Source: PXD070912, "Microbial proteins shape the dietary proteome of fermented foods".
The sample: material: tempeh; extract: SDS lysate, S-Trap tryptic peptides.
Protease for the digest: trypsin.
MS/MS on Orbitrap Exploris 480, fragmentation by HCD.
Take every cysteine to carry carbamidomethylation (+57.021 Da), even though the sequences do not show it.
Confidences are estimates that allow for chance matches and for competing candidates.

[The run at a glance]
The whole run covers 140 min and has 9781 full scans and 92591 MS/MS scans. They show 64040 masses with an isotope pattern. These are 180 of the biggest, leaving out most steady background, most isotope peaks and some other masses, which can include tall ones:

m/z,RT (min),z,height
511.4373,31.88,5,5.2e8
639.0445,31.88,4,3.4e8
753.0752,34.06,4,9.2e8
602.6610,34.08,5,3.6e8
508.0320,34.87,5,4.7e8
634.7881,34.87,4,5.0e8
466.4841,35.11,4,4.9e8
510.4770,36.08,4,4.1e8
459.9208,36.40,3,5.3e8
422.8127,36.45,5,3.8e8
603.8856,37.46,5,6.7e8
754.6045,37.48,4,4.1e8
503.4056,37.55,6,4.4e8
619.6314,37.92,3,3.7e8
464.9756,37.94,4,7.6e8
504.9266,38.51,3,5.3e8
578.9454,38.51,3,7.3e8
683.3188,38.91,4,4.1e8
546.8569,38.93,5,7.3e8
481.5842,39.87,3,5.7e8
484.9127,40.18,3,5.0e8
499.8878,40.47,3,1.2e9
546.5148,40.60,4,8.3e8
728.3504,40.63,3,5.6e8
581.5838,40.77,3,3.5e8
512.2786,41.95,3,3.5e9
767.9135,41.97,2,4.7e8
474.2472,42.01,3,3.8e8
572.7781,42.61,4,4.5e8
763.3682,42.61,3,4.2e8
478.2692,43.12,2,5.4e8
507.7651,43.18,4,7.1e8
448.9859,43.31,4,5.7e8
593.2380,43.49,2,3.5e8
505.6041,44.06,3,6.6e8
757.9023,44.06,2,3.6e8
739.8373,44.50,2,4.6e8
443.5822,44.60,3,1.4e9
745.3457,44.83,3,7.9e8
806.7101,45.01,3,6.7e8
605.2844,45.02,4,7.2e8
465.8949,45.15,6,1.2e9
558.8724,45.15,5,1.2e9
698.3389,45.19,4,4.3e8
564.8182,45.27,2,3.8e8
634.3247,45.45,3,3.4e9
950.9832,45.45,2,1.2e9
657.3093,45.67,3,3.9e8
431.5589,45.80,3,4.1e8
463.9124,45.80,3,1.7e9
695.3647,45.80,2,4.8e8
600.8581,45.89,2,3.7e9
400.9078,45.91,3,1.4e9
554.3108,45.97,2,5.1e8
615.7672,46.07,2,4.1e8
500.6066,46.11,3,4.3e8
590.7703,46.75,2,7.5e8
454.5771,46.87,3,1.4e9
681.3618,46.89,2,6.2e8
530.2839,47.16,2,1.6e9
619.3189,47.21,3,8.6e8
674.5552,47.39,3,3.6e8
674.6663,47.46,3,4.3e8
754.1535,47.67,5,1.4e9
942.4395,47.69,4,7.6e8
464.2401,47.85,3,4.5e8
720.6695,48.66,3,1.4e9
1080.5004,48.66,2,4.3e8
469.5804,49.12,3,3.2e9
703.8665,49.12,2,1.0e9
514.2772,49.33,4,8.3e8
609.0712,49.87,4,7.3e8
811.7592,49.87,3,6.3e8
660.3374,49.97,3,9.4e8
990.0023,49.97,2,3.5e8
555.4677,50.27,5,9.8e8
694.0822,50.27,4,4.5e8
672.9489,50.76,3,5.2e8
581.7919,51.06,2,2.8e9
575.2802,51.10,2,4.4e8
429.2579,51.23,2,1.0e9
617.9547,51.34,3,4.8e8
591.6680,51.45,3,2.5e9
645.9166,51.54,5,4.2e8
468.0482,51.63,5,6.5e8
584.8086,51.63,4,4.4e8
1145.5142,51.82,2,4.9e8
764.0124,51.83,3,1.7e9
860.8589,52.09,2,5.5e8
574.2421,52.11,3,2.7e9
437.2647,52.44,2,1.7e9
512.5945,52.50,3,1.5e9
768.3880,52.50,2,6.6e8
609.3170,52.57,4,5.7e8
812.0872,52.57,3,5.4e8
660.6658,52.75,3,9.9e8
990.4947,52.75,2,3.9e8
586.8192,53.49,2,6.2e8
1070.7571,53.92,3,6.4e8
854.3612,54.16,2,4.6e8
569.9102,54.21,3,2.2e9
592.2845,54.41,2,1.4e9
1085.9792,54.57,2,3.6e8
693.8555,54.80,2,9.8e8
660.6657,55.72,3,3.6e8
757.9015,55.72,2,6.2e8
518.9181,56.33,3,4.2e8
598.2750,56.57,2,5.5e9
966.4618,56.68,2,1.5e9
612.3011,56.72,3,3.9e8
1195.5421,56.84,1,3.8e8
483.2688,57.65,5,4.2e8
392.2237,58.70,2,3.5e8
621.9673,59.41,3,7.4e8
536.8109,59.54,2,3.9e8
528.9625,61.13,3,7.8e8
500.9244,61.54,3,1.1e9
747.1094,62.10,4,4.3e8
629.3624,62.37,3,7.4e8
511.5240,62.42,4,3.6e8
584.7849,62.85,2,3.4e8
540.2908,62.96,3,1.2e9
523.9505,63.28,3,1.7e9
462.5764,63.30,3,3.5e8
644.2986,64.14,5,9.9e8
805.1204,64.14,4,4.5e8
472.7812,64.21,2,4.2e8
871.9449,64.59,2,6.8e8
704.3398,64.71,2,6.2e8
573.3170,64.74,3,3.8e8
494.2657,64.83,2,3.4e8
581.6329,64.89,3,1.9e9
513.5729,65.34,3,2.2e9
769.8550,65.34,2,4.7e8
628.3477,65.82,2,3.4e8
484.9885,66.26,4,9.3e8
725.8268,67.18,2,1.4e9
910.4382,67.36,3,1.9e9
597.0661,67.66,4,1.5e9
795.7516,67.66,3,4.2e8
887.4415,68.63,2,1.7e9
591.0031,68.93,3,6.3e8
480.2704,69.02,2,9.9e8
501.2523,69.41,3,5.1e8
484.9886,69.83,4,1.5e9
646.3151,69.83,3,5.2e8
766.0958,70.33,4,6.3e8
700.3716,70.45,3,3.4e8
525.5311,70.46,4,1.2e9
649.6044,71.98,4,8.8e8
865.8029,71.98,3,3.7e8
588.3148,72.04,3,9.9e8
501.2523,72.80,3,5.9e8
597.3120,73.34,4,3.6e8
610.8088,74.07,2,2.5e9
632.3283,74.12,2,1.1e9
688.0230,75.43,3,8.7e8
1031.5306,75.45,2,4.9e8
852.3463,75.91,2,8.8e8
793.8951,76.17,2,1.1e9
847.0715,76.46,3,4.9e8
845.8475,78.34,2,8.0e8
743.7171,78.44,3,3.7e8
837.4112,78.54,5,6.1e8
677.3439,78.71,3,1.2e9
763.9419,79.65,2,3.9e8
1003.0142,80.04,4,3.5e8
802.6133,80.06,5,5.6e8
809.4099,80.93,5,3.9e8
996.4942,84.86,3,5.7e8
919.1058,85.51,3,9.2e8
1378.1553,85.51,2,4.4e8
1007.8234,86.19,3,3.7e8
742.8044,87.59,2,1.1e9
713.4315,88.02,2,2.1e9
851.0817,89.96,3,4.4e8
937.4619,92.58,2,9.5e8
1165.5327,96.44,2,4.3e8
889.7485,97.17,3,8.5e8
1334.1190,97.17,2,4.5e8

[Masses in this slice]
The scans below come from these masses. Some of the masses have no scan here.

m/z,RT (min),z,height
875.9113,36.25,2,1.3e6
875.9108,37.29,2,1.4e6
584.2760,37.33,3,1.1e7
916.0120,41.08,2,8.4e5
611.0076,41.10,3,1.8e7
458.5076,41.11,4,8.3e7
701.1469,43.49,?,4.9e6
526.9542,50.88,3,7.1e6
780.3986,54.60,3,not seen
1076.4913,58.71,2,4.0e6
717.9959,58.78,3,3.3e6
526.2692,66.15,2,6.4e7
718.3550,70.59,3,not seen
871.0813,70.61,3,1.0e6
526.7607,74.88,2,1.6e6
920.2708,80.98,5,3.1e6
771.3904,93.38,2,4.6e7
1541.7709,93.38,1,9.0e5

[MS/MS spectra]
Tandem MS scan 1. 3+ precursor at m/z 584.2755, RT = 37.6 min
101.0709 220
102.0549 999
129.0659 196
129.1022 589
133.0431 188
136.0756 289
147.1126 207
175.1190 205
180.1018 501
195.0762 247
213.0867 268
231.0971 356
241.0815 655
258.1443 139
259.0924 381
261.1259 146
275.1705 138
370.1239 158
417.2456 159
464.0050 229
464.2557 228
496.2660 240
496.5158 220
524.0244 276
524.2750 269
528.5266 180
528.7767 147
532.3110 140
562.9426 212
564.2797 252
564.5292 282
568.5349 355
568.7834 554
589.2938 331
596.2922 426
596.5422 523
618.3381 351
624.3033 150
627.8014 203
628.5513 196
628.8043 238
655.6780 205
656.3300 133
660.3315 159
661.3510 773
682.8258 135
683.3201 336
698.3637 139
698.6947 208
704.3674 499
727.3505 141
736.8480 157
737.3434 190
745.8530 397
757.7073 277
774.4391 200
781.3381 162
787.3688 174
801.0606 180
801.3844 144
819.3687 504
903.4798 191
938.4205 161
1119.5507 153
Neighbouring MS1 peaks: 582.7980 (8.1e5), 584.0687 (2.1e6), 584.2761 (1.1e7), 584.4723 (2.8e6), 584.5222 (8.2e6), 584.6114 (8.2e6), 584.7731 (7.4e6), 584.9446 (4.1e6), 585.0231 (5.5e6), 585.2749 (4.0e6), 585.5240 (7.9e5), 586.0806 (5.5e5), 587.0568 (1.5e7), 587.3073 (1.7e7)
Annotation: y1 147.1126, y2 275.1705, y4 532.3110, y5 661.3510, y6 774.4391, y7 903.4798, y9 1119.5507, y10^2 624.3033, y12^2 745.8530, y13^2 819.3687, b2 261.1259, y1-H2O 129.1022, y2-NH3 258.1443, y12-H2O^2 736.8480, y12-NH3^2 737.3434, y13-CH4SO^2 787.3688, parent-CH4SO^3 562.9426, Q immonium 101.0709, E immonium 102.0549
ID: IM(+15.99)ENQSEELEEKQK
Est. probability: 99%
Also possible: none found
Further peaks fit a co-eluting peptide: TKDYASDTAQTSKDYAGDAAQK (4+, m/z 584.52): y4 417.2456, y6 589.2938, y7 660.3315, b7 781.3381, y9 938.4205

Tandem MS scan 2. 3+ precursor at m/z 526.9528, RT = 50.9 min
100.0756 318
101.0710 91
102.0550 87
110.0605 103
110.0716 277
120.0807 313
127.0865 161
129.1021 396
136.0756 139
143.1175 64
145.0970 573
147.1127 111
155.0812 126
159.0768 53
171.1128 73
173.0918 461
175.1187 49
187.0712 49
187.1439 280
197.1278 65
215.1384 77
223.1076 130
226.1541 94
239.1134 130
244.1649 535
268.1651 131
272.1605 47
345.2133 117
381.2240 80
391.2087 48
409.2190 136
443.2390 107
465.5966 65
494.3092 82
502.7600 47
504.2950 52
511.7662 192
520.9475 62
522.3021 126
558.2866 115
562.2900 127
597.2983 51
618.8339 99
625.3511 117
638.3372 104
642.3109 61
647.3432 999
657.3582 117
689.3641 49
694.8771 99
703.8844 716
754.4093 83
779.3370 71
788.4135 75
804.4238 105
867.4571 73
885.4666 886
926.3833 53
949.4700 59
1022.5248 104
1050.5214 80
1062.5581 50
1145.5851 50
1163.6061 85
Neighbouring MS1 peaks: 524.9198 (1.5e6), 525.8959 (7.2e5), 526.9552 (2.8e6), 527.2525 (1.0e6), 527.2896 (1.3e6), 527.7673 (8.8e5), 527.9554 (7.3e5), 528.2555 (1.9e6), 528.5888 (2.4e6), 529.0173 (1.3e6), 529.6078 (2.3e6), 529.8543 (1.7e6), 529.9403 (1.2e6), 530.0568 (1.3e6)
Annotation: y1 147.1127, y2 244.1649, y3 345.2133, y7 788.4135, y8 885.4666, y8^2 443.2390, y9 1022.5248, y9^2 511.7662, y10^2 562.2900, y11^2 618.8339, y12^2 647.3432, y13^2 703.8844, y14^2 754.4093, b2 173.0918, y1-H2O 129.1021, y2-H2O 226.1541, y8-H2O 867.4571, y9-H2O^2 502.7600, y12-H2O^2 638.3372, y13-H2O^2 694.8771, b2-H2O 155.0812, b3-H2O 268.1651, a2 145.0970, parent-H2O^3 520.9475, int. LG-CO 143.1175, int. LG 171.1128, int. TL-CO 187.1439, int. TL-H2O 197.1278, int. TL 215.1384, int. TH 239.1134, int. TLG 272.1605, int. GLTH 409.2190, int. PSNIET 642.3109, E immonium 102.0550, H immonium 110.0716
ID: ATLGLTHPSNIETPK
Est. probability: 99%
Also possible: none found

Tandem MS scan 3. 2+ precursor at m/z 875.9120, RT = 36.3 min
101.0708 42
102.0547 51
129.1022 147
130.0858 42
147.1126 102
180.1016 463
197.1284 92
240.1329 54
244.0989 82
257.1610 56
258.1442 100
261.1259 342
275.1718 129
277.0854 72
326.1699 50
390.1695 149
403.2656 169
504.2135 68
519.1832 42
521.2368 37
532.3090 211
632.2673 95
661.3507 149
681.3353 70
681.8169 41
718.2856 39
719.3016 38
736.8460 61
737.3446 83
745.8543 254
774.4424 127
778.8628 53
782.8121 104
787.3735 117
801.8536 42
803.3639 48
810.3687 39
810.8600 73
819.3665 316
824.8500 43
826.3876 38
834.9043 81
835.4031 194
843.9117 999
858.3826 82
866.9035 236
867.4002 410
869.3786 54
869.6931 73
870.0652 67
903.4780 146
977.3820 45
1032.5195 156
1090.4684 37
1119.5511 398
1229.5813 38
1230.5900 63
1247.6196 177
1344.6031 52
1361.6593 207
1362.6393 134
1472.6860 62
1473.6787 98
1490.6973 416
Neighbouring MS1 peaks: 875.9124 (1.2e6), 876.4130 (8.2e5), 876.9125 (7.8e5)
Same neutral mass as scan 1, at another charge. Shared peaks include scan 1's y2, y4, y5, y6, y7, y9, y12^2 and y13^2.
Annotation: y1 147.1126, y2 275.1718, y3 403.2656, y4 532.3090, y5 661.3507, y6 774.4424, y7 903.4780, y8 1032.5195, y9 1119.5511, y10 1247.6196, y11 1361.6593, y11^2 681.3353, y12 1490.6973, y12^2 745.8543, y13^2 819.3665, b2 261.1259, b3 390.1695, b4 504.2135, b5 632.2673, b6 719.3016, b8 977.3820, b9 1090.4684, y1-H2O 129.1022, y1-NH3 130.0858, y2-H2O 257.1610, y2-NH3 258.1442, y10-NH3 1230.5900, y12-H2O 1472.6860, y12-NH3 1473.6787, y12-H2O^2 736.8460, y12-NH3^2 737.3446, y13-CH4SO^2 787.3735, y13-H2O^2 810.3687, y13-NH3^2 810.8600, b2-CH4SO 197.1284, b3-CH4SO 326.1699, parent-CH4SO^2 843.9117, parent-H2O^2 866.9035, parent-NH3^2 867.4002, int. M(+15.99)E 277.0854, int. M(+15.99)ENQ 519.1832, Q immonium 101.0708, E immonium 102.0547
ID: IM(+15.99)ENQSEELEEKQK
Est. probability: 99%
Also possible: none found

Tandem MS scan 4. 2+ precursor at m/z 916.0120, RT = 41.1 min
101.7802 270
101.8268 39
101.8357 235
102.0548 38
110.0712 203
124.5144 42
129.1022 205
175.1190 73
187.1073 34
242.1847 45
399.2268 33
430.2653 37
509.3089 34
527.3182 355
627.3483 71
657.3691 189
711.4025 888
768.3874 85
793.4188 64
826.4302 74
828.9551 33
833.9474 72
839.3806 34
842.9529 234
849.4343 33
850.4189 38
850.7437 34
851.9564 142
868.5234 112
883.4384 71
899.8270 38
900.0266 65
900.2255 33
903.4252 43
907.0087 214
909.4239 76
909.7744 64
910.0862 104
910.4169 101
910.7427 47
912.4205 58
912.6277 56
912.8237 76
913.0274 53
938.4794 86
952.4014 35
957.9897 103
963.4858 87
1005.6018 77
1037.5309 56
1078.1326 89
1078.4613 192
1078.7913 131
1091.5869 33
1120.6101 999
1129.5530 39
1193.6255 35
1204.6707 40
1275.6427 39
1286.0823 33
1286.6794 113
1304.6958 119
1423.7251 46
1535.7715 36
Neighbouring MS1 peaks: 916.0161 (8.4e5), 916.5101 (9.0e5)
Annotation: y4 430.2653, y5 527.3182, y7 711.4025, y8 826.4302, y9 963.4858, y10 1091.5869, y11 1204.6707, b5 627.3483, b7 868.5234, b9 1120.6101, b11 1304.6958, b14^2 793.4188, b15^2 842.9529, y1-H2O 129.1022, y5-H2O 509.3089, b11-H2O 1286.6794, b15-H2O^2 833.9474, parent-H2O^2 907.0087, int. SV 187.1073, int. LK 242.1847, E immonium 102.0548, H immonium 110.0712
ID: LREVELKHDPSPPSVK
Est. probability: 90%
Also possible: none found

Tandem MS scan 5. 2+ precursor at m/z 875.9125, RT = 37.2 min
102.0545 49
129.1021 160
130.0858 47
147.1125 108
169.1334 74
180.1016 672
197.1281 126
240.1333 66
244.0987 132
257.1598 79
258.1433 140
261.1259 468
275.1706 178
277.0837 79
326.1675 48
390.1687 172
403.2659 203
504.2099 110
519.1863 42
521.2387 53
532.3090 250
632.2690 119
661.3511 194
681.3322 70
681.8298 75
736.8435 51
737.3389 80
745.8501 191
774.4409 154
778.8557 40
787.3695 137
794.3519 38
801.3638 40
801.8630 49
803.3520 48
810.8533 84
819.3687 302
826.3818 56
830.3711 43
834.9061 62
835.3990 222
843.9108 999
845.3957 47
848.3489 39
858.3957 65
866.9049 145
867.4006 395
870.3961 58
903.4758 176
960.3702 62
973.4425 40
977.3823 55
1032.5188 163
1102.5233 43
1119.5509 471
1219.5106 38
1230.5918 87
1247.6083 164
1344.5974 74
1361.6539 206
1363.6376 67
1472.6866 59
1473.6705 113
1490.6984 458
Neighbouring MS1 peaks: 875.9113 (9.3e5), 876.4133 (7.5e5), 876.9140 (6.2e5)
The same precursor as scan 3. Shared peaks include that scan's y8, y9, y10, y11, y11^2, y12, y12^2 and y13^2.
Annotation: y1 147.1125, y2 275.1706, y3 403.2659, y4 532.3090, y5 661.3511, y6 774.4409, y7 903.4758, y8 1032.5188, y9 1119.5509, y10 1247.6083, y11 1361.6539, y11^2 681.3322, y12 1490.6984, y12^2 745.8501, y13^2 819.3687, b2 261.1259, b3 390.1687, b4 504.2099, b5 632.2690, b7 848.3489, b8 977.3823, b10 1219.5106, y1-H2O 129.1021, y1-NH3 130.0858, y2-H2O 257.1598, y2-NH3 258.1433, y9-NH3 1102.5233, y10-NH3 1230.5918, y12-H2O 1472.6866, y12-NH3 1473.6705, y12-H2O^2 736.8435, y12-NH3^2 737.3389, y13-CH4SO^2 787.3695, y13-NH3^2 810.8533, b2-CH4SO 197.1281, b13-NH3^2 794.3519, parent-CH4SO^2 843.9108, parent-H2O^2 866.9049, parent-NH3^2 867.4006, int. M(+15.99)E 277.0837, int. M(+15.99)ENQ 519.1863, E immonium 102.0545, y11^2+i 681.8298
ID: IM(+15.99)ENQSEELEEKQK
Est. probability: 99%
Also possible: none found

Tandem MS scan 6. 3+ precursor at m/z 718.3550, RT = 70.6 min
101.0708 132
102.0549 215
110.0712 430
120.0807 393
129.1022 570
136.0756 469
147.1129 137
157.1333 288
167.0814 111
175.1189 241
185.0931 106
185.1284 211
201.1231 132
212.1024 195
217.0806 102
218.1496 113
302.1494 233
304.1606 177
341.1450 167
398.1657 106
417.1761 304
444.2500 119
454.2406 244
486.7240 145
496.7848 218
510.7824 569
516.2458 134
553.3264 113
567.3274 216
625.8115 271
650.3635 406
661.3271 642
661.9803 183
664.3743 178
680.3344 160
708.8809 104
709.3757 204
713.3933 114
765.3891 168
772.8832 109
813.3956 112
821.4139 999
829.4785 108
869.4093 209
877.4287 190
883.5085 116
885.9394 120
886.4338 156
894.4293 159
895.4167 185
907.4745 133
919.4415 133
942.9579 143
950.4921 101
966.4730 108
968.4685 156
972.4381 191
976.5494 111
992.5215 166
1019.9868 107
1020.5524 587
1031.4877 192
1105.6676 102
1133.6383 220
Annotation: y1 175.1189, y6 650.3635, y7 765.3891, y8 894.4293, y9 1031.4877, y9^2 516.2458, y14^2 772.8832, y15^2 821.4139, y16^2 885.9394, y17^2 942.9579, y18^3 661.3271, y19^2 1019.9868, y19^3 680.3344, y16-NH3^2 877.4287, b9-H2O 919.4415, int. PNE 341.1450, int. GPNE 398.1657, E immonium 102.0549, H immonium 110.0712, Y immonium 136.0756, y16^2+i 886.4338
ID: IGPNEPSELAIHEN(+0.98)AYGLAR via the M+1 peak
Est. probability: 50%
Also possible: IGPN(+0.98)EPSELAIHEN(+0.98)AYGLAR, probability 20%
The extra dalton could be deamidation or an isotope peak.

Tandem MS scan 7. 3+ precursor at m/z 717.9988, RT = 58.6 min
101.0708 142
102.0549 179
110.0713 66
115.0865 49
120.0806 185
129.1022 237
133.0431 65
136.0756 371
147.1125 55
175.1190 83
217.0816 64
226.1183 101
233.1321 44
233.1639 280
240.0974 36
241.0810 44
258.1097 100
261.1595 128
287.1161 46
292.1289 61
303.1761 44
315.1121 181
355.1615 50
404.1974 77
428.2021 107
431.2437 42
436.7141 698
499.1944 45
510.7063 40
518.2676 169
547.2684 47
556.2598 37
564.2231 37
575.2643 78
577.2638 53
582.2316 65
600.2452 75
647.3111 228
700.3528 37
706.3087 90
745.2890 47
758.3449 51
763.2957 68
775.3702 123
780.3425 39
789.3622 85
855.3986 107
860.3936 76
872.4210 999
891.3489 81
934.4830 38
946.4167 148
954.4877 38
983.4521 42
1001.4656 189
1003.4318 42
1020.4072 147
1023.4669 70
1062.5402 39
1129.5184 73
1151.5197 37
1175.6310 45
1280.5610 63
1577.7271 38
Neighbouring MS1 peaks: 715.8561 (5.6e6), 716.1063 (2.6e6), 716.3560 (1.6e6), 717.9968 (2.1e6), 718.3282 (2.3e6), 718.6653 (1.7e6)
Annotation: y1 175.1190, y2 303.1761, y4 518.2676, y5 647.3111, y6 775.3702, y7 872.4210, y7^2 436.7141, y8 1001.4656, y9 1129.5184, y13 1577.7271, y13^2 789.3622, y16^2 946.4167, b2 261.1595, b5 575.2643, b8 860.3936, b9 1023.4669, b10 1151.5197, b11 1280.5610, y6-NH3 758.3449, y7-NH3 855.3986, y7-NH3^2 428.2021, y8-H2O 983.4521, y9-H2O^2 556.2598, a2 233.1639, a5 547.2684, int. ES 217.0816, int. PQ 226.1183, int. QE-H2O 240.0974, int. QE 258.1097, int. YQ 292.1289, int. PGC 315.1121, int. QEP 355.1615, int. PGCPS 499.1944, int. PSTYQ 577.2638, int. PGCPST 600.2452, int. PSTYQE 706.3087, Q immonium 101.0708, E immonium 102.0549, F immonium 120.0806, C(cam) immonium 133.0431, Y immonium 136.0756
ID: IFPGCPSTYQEPQESQQR
Est. probability: 99%
Also possible: none found

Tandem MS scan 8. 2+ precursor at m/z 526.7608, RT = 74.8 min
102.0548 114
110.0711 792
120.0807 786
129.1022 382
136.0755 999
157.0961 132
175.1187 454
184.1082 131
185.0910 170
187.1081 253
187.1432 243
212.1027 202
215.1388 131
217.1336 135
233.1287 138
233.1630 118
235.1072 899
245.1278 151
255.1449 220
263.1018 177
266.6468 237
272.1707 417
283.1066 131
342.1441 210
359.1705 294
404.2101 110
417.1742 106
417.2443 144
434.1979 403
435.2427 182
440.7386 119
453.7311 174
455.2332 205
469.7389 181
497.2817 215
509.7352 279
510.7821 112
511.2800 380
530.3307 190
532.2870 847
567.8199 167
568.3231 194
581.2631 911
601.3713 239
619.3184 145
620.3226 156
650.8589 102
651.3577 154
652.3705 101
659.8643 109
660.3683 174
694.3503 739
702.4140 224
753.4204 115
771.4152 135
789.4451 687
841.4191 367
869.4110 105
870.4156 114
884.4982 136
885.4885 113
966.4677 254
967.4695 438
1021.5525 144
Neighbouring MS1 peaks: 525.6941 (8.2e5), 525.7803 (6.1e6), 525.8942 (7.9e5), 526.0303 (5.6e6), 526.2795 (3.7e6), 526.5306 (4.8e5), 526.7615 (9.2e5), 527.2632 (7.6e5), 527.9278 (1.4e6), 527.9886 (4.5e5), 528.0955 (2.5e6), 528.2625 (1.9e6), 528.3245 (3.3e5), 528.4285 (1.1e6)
Annotation: y1 175.1187, y4 434.1979, y5 581.2631, y6 694.3503, y7 841.4191, y8^2 469.7389, b2 212.1027, b3 359.1705, b5 619.3184, y4-NH3 417.1742, b3-NH3 342.1441, a2 184.1082, F immonium 120.0807
ID: NPFLFGSN(+0.98)R
Est. probability: 95%
Also possible: none found

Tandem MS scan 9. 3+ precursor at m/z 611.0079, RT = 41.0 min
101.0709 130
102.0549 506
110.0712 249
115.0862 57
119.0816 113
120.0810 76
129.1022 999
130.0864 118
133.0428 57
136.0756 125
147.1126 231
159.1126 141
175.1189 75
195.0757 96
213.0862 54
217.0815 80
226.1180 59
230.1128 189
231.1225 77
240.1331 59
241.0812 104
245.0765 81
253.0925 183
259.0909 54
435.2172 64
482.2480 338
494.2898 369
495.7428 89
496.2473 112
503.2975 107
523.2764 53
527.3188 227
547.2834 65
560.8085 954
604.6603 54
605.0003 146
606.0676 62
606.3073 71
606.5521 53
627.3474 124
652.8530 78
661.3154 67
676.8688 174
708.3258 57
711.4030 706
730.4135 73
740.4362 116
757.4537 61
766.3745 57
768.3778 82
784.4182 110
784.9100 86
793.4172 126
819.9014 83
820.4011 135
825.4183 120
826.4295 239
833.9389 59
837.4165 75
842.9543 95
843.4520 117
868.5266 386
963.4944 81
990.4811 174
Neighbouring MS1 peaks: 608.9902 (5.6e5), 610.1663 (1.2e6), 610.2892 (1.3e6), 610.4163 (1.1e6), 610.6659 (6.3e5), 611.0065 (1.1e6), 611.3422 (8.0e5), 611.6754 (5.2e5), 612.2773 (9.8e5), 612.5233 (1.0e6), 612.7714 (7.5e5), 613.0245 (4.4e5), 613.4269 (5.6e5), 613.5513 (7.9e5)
Same neutral mass as scan 4, in a different charge state and at about the same time. Shared peaks include that scan's b5, b7, b14^2, b15^2, y5, y7, y8 and y9.
Annotation: y1 147.1126, y5 527.3188, y7 711.4030, y8 826.4295, y9 963.4944, y9^2 482.2480, b5 627.3474, b6 740.4362, b7 868.5266, b8^2 503.2975, b9^2 560.8085, b11^2 652.8530, b14^2 793.4172, b15^2 842.9543, y1-H2O 129.1022, y1-NH3 130.0864, b8-H2O^2 494.2898, b14-H2O^2 784.4182, b14-NH3^2 784.9100, parent-H2O^3 605.0003, int. DP 213.0862, int. HD 253.0925, E immonium 102.0549, H immonium 110.0712, b15^2+i 843.4520
ID: LREVELKHDPSPPSVK
Est. probability: 99%
Also possible: none found

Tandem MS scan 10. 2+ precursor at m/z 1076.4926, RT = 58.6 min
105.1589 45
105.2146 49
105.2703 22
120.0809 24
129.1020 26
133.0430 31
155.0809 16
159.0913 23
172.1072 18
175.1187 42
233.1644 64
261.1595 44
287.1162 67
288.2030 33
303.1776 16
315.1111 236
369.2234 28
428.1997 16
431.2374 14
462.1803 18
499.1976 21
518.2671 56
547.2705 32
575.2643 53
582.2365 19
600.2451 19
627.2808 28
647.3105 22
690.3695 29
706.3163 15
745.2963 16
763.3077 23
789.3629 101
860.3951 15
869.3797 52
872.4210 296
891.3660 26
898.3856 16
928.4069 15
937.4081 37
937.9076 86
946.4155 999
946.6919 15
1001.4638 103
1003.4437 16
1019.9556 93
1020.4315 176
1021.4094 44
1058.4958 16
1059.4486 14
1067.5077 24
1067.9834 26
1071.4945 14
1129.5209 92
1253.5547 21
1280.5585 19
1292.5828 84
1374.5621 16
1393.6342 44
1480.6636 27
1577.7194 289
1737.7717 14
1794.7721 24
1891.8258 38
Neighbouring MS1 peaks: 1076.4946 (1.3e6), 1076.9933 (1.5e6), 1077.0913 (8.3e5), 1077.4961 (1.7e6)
Same neutral mass as scan 7, at another charge and at about the same time. Shared peaks include that scan's y4, y5, y7, y8, y9, y13, y13^2 and y16^2.
Annotation: y1 175.1187, y2 303.1776, y3 431.2374, y4 518.2671, y5 647.3105, y7 872.4210, y8 1001.4638, y9 1129.5209, y10 1292.5828, y11 1393.6342, y12 1480.6636, y13 1577.7194, y13^2 789.3629, y14^2 869.3797, y15 1794.7721, y16 1891.8258, y16^2 946.4155, y17^2 1019.9556, b2 261.1595, b5 575.2643, b8 860.3951, b11 1280.5585, y16-H2O^2 937.4081, y16-NH3^2 937.9076, a2 233.1644, a5 547.2705, parent-NH3^2 1067.9834, int. PG 155.0809, int. PGC 315.1111, int. FPGC 462.1803, int. PGCPS 499.1976, int. PGCPST 600.2451, F immonium 120.0809, C(cam) immonium 133.0430
ID: IFPGCPSTYQEPQESQQR
Est. probability: 99%
Also possible: none found

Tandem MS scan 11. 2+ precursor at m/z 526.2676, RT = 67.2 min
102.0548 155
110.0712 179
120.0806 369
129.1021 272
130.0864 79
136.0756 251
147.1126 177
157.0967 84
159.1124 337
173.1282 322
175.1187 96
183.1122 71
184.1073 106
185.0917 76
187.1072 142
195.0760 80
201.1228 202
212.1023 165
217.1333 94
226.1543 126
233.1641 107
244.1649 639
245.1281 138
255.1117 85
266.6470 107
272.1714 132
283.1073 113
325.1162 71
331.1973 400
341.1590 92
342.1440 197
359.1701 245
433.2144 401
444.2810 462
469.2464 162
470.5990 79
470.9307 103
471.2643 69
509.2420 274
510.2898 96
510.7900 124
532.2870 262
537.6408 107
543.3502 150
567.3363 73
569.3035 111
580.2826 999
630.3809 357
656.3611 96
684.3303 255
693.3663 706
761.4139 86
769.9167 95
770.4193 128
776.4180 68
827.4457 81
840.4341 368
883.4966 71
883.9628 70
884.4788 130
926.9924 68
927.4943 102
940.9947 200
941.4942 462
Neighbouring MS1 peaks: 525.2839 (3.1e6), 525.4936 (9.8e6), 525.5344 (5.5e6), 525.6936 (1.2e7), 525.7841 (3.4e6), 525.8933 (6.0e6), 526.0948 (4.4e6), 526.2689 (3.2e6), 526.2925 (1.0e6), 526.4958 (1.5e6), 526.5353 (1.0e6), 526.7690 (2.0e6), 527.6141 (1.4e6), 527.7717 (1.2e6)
Relative to scan 8, this peptide measures about 0.99 Da lighter. The peaks in common include scan 8's b2, b3 and y1. Moved by the same mass, divided by the ion's charge: scan 8's y4 to 433.2144, y5 to 580.2826, y6 to 693.3663, y7 to 840.4341, y8^2 to 469.2464.
Annotation: y1 175.1187, y4 433.2144, y5 580.2826, y6 693.3663, y7 840.4341, y8^2 469.2464, b2 212.1023, b3 359.1701, b2-NH3 195.0760, b3-H2O 341.1590, b3-NH3 342.1440, a2 184.1073, F immonium 120.0806
ID: NPFLFGSNR
Est. probability: 99%
Also possible: none found
Further peaks fit a co-eluting peptide: LRSPDDERKQIVTVEGGLSVISPK (5+, m/z 525.49): y1 147.1126, y2 244.1649, y3 331.1973, y4 444.2810, y5 543.3502, b5 569.3035, y6 630.3809, b6 684.3303

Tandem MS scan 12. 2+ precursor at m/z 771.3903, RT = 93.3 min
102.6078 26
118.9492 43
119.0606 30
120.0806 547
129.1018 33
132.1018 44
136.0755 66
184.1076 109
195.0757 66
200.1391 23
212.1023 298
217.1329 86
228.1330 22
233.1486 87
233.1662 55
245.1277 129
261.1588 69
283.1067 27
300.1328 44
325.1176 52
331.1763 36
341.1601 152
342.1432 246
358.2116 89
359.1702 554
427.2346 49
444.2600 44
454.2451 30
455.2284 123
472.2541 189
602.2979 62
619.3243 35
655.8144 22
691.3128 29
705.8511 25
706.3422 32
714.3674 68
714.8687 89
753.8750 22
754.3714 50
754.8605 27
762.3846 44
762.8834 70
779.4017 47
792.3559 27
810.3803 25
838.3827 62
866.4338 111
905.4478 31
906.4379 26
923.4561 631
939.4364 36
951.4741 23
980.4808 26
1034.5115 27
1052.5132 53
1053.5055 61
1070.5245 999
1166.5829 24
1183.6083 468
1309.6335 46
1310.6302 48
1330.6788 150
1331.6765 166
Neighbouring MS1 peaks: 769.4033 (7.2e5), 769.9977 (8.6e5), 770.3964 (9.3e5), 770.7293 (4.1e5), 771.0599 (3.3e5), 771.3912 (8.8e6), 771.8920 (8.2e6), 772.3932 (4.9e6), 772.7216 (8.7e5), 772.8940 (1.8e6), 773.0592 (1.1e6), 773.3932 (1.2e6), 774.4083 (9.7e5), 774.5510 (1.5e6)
Relative to scan 11, the neutral mass is about 490.25 Da heavier. Shared peaks include scan 11's b2 and b3. Moved by the same mass, divided by the ion's charge: scan 11's y4 to 923.4561 (y8 here), y5 to 1070.5245 (y9 here), y6 to 1183.6083 (y10 here), y7 to 1330.6788 (y11 here), y8^2 to 714.3674 (y12^2 here).
Annotation: y1 132.1018, y2 233.1486, y6 779.4017, y7 866.4338, y8 923.4561, y9 1070.5245, y10 1183.6083, y11 1330.6788, y12^2 714.3674, b2 212.1023, b3 359.1702, b4 472.2541, b5 619.3243, b11 1309.6335, y8-H2O 905.4478, y8-NH3 906.4379, y9-H2O 1052.5132, y9-NH3 1053.5055, y10-NH3 1166.5829, b2-NH3 195.0757, b3-H2O 341.1601, b3-NH3 342.1432, b4-H2O 454.2451, b4-NH3 455.2284, b5-NH3 602.2979, a2 184.1076, a3 331.1763, a4 444.2600, parent-H2O^2 762.3846, parent-NH3^2 762.8834, int. PF-CO 217.1329, int. FL-CO 233.1662, int. PF 245.1277, int. FL 261.1588, int. PFL 358.2116, F immonium 120.0806, y12^2+i 714.8687, b11+i 1310.6302, y11+i 1331.6765
ID: NPFLFGSNRFETL
Est. probability: 99%
Also possible: none found

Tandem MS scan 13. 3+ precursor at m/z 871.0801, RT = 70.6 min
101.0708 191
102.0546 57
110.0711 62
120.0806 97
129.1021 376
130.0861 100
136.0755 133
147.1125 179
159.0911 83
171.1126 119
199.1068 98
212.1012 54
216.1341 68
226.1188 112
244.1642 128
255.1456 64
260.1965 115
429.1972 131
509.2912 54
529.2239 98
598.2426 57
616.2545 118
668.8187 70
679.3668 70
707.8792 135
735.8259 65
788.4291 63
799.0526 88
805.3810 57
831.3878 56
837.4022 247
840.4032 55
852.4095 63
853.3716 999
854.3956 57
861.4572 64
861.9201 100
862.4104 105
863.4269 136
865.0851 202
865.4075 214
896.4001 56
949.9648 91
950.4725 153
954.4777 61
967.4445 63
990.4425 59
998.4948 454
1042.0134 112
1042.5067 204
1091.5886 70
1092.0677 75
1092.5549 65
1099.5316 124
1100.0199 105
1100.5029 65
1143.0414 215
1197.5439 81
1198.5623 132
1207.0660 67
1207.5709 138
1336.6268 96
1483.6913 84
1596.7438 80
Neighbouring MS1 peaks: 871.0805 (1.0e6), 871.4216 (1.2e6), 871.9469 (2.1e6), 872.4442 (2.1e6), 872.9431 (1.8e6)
Annotation: y1 147.1125, y2 260.1965, y8^2 509.2912, y11^2 679.3668, y12^2 707.8792, y16^2 949.9648, y17^2 998.4948, y18^2 1042.0134, y19^2 1099.5316, y20^2 1143.0414, y21^2 1207.0660, y22^3 837.4022, b2 199.1068, b5 529.2239, b6 616.2545, b19^2 990.4425, y1-H2O 129.1021, y1-NH3 130.0861, y21-NH3^2 1198.5623, b6-H2O 598.2426, a2 171.1126, parent-H2O^3 865.0851, parent-NH3^3 865.4075, Q immonium 101.0708, E immonium 102.0546, W immonium 159.0911, y16^2+i 950.4725, y18^2+i 1042.5067, y21^2+i 1207.5709
ID: TPQSDSPPEEEGPQDTKGVWWIK
Est. probability: 99%
Also possible: none found

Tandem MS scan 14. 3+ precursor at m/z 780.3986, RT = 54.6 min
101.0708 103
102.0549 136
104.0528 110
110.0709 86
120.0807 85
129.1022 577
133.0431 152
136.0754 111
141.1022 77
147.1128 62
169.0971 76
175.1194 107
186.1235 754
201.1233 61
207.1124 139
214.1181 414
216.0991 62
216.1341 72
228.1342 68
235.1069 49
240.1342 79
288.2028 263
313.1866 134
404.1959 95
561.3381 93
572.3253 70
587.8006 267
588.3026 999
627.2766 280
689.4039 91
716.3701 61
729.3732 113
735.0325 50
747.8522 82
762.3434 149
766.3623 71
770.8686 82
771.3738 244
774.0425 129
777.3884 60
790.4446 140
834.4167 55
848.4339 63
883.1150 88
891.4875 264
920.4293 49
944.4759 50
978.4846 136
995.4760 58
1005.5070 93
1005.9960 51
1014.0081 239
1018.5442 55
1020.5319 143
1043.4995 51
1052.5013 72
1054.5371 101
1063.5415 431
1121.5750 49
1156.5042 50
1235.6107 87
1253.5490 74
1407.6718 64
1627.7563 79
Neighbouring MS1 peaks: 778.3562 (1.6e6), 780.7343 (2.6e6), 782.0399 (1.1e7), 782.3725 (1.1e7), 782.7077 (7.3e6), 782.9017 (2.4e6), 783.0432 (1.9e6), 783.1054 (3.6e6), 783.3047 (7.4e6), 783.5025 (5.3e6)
Annotation: y1 175.1194, y5 561.3381, y6 689.4039, y7 790.4446, y8 891.4875, y9 1020.5319, y10 1121.5750, y11 1235.6107, y13 1407.6718, y15 1627.7563, y18^2 978.4846, y19^2 1014.0081, y20^2 1063.5415, b2 214.1181, b3 313.1866, y19-NH3^2 1005.5070, y20-H2O^2 1054.5371, b15-H2O^2 766.3623, a2 186.1235, Q immonium 101.0708, E immonium 102.0549, Y immonium 136.0754
ID: NVVASKLGYGDNTETTQTTLAR
Est. probability: 99%
Also possible: none found

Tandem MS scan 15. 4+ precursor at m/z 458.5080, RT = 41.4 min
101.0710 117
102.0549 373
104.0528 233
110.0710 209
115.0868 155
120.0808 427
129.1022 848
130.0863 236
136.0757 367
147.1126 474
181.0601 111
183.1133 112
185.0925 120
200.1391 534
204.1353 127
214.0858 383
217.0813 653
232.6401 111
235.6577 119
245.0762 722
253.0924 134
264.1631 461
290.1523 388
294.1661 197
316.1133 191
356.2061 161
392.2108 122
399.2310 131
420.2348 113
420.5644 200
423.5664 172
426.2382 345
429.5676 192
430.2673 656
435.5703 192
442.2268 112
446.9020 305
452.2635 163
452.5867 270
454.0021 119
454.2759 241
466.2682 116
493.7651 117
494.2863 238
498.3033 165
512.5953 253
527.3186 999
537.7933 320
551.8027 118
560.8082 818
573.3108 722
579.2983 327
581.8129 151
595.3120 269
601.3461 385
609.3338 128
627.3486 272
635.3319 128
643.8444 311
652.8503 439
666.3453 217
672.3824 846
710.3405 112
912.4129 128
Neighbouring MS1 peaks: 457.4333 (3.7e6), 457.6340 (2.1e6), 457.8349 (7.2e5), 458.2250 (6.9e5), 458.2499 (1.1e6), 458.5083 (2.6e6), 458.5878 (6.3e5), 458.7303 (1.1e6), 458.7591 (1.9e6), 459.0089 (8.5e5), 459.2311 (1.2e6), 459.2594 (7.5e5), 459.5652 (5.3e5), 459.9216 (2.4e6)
The same neutral mass as scan 9, in a different charge state and at about the same time. The peaks in common include scan 9's b5, b9^2, b11^2, y1 and y5.
Annotation: y1 147.1126, y4 430.2673, y5 527.3186, y5^2 264.1631, y7^2 356.2061, y15^3 573.3108, b3 399.2310, b4 498.3033, b5 627.3486, b9^2 560.8082, b10^2 609.3338, b11^2 652.8503, b11^3 435.5703, y1-H2O 129.1022, y1-NH3 130.0863, b8-H2O^2 494.2863, b9-H2O^2 551.8027, b11-H2O^2 643.8444, parent-H2O^4 454.0021, E immonium 102.0549, H immonium 110.0710
ID: LREVELKHDPSPPSVK
Est. probability: 99%
Also possible: none found

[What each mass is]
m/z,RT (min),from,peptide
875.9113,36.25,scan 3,IM(+15.99)ENQSEELEEKQK
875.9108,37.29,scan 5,IM(+15.99)ENQSEELEEKQK
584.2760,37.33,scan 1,IM(+15.99)ENQSEELEEKQK
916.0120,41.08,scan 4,LREVELKHDPSPPSVK
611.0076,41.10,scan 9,LREVELKHDPSPPSVK
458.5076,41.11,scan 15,LREVELKHDPSPPSVK
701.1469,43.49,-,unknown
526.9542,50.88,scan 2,ATLGLTHPSNIETPK
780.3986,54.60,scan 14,NVVASKLGYGDNTETTQTTLAR
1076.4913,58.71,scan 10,IFPGCPSTYQEPQESQQR
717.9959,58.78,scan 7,IFPGCPSTYQEPQESQQR
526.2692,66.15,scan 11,NPFLFGSNR
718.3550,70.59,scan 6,IGPNEPSELAIHEN(+0.98)AYGLAR via the M+1 peak (only a guess)
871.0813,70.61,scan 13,TPQSDSPPEEEGPQDTKGVWWIK
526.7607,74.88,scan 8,NPFLFGSN(+0.98)R
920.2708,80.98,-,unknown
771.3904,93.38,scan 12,NPFLFGSNRFETL
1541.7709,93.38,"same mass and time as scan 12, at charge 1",NPFLFGSNRFETL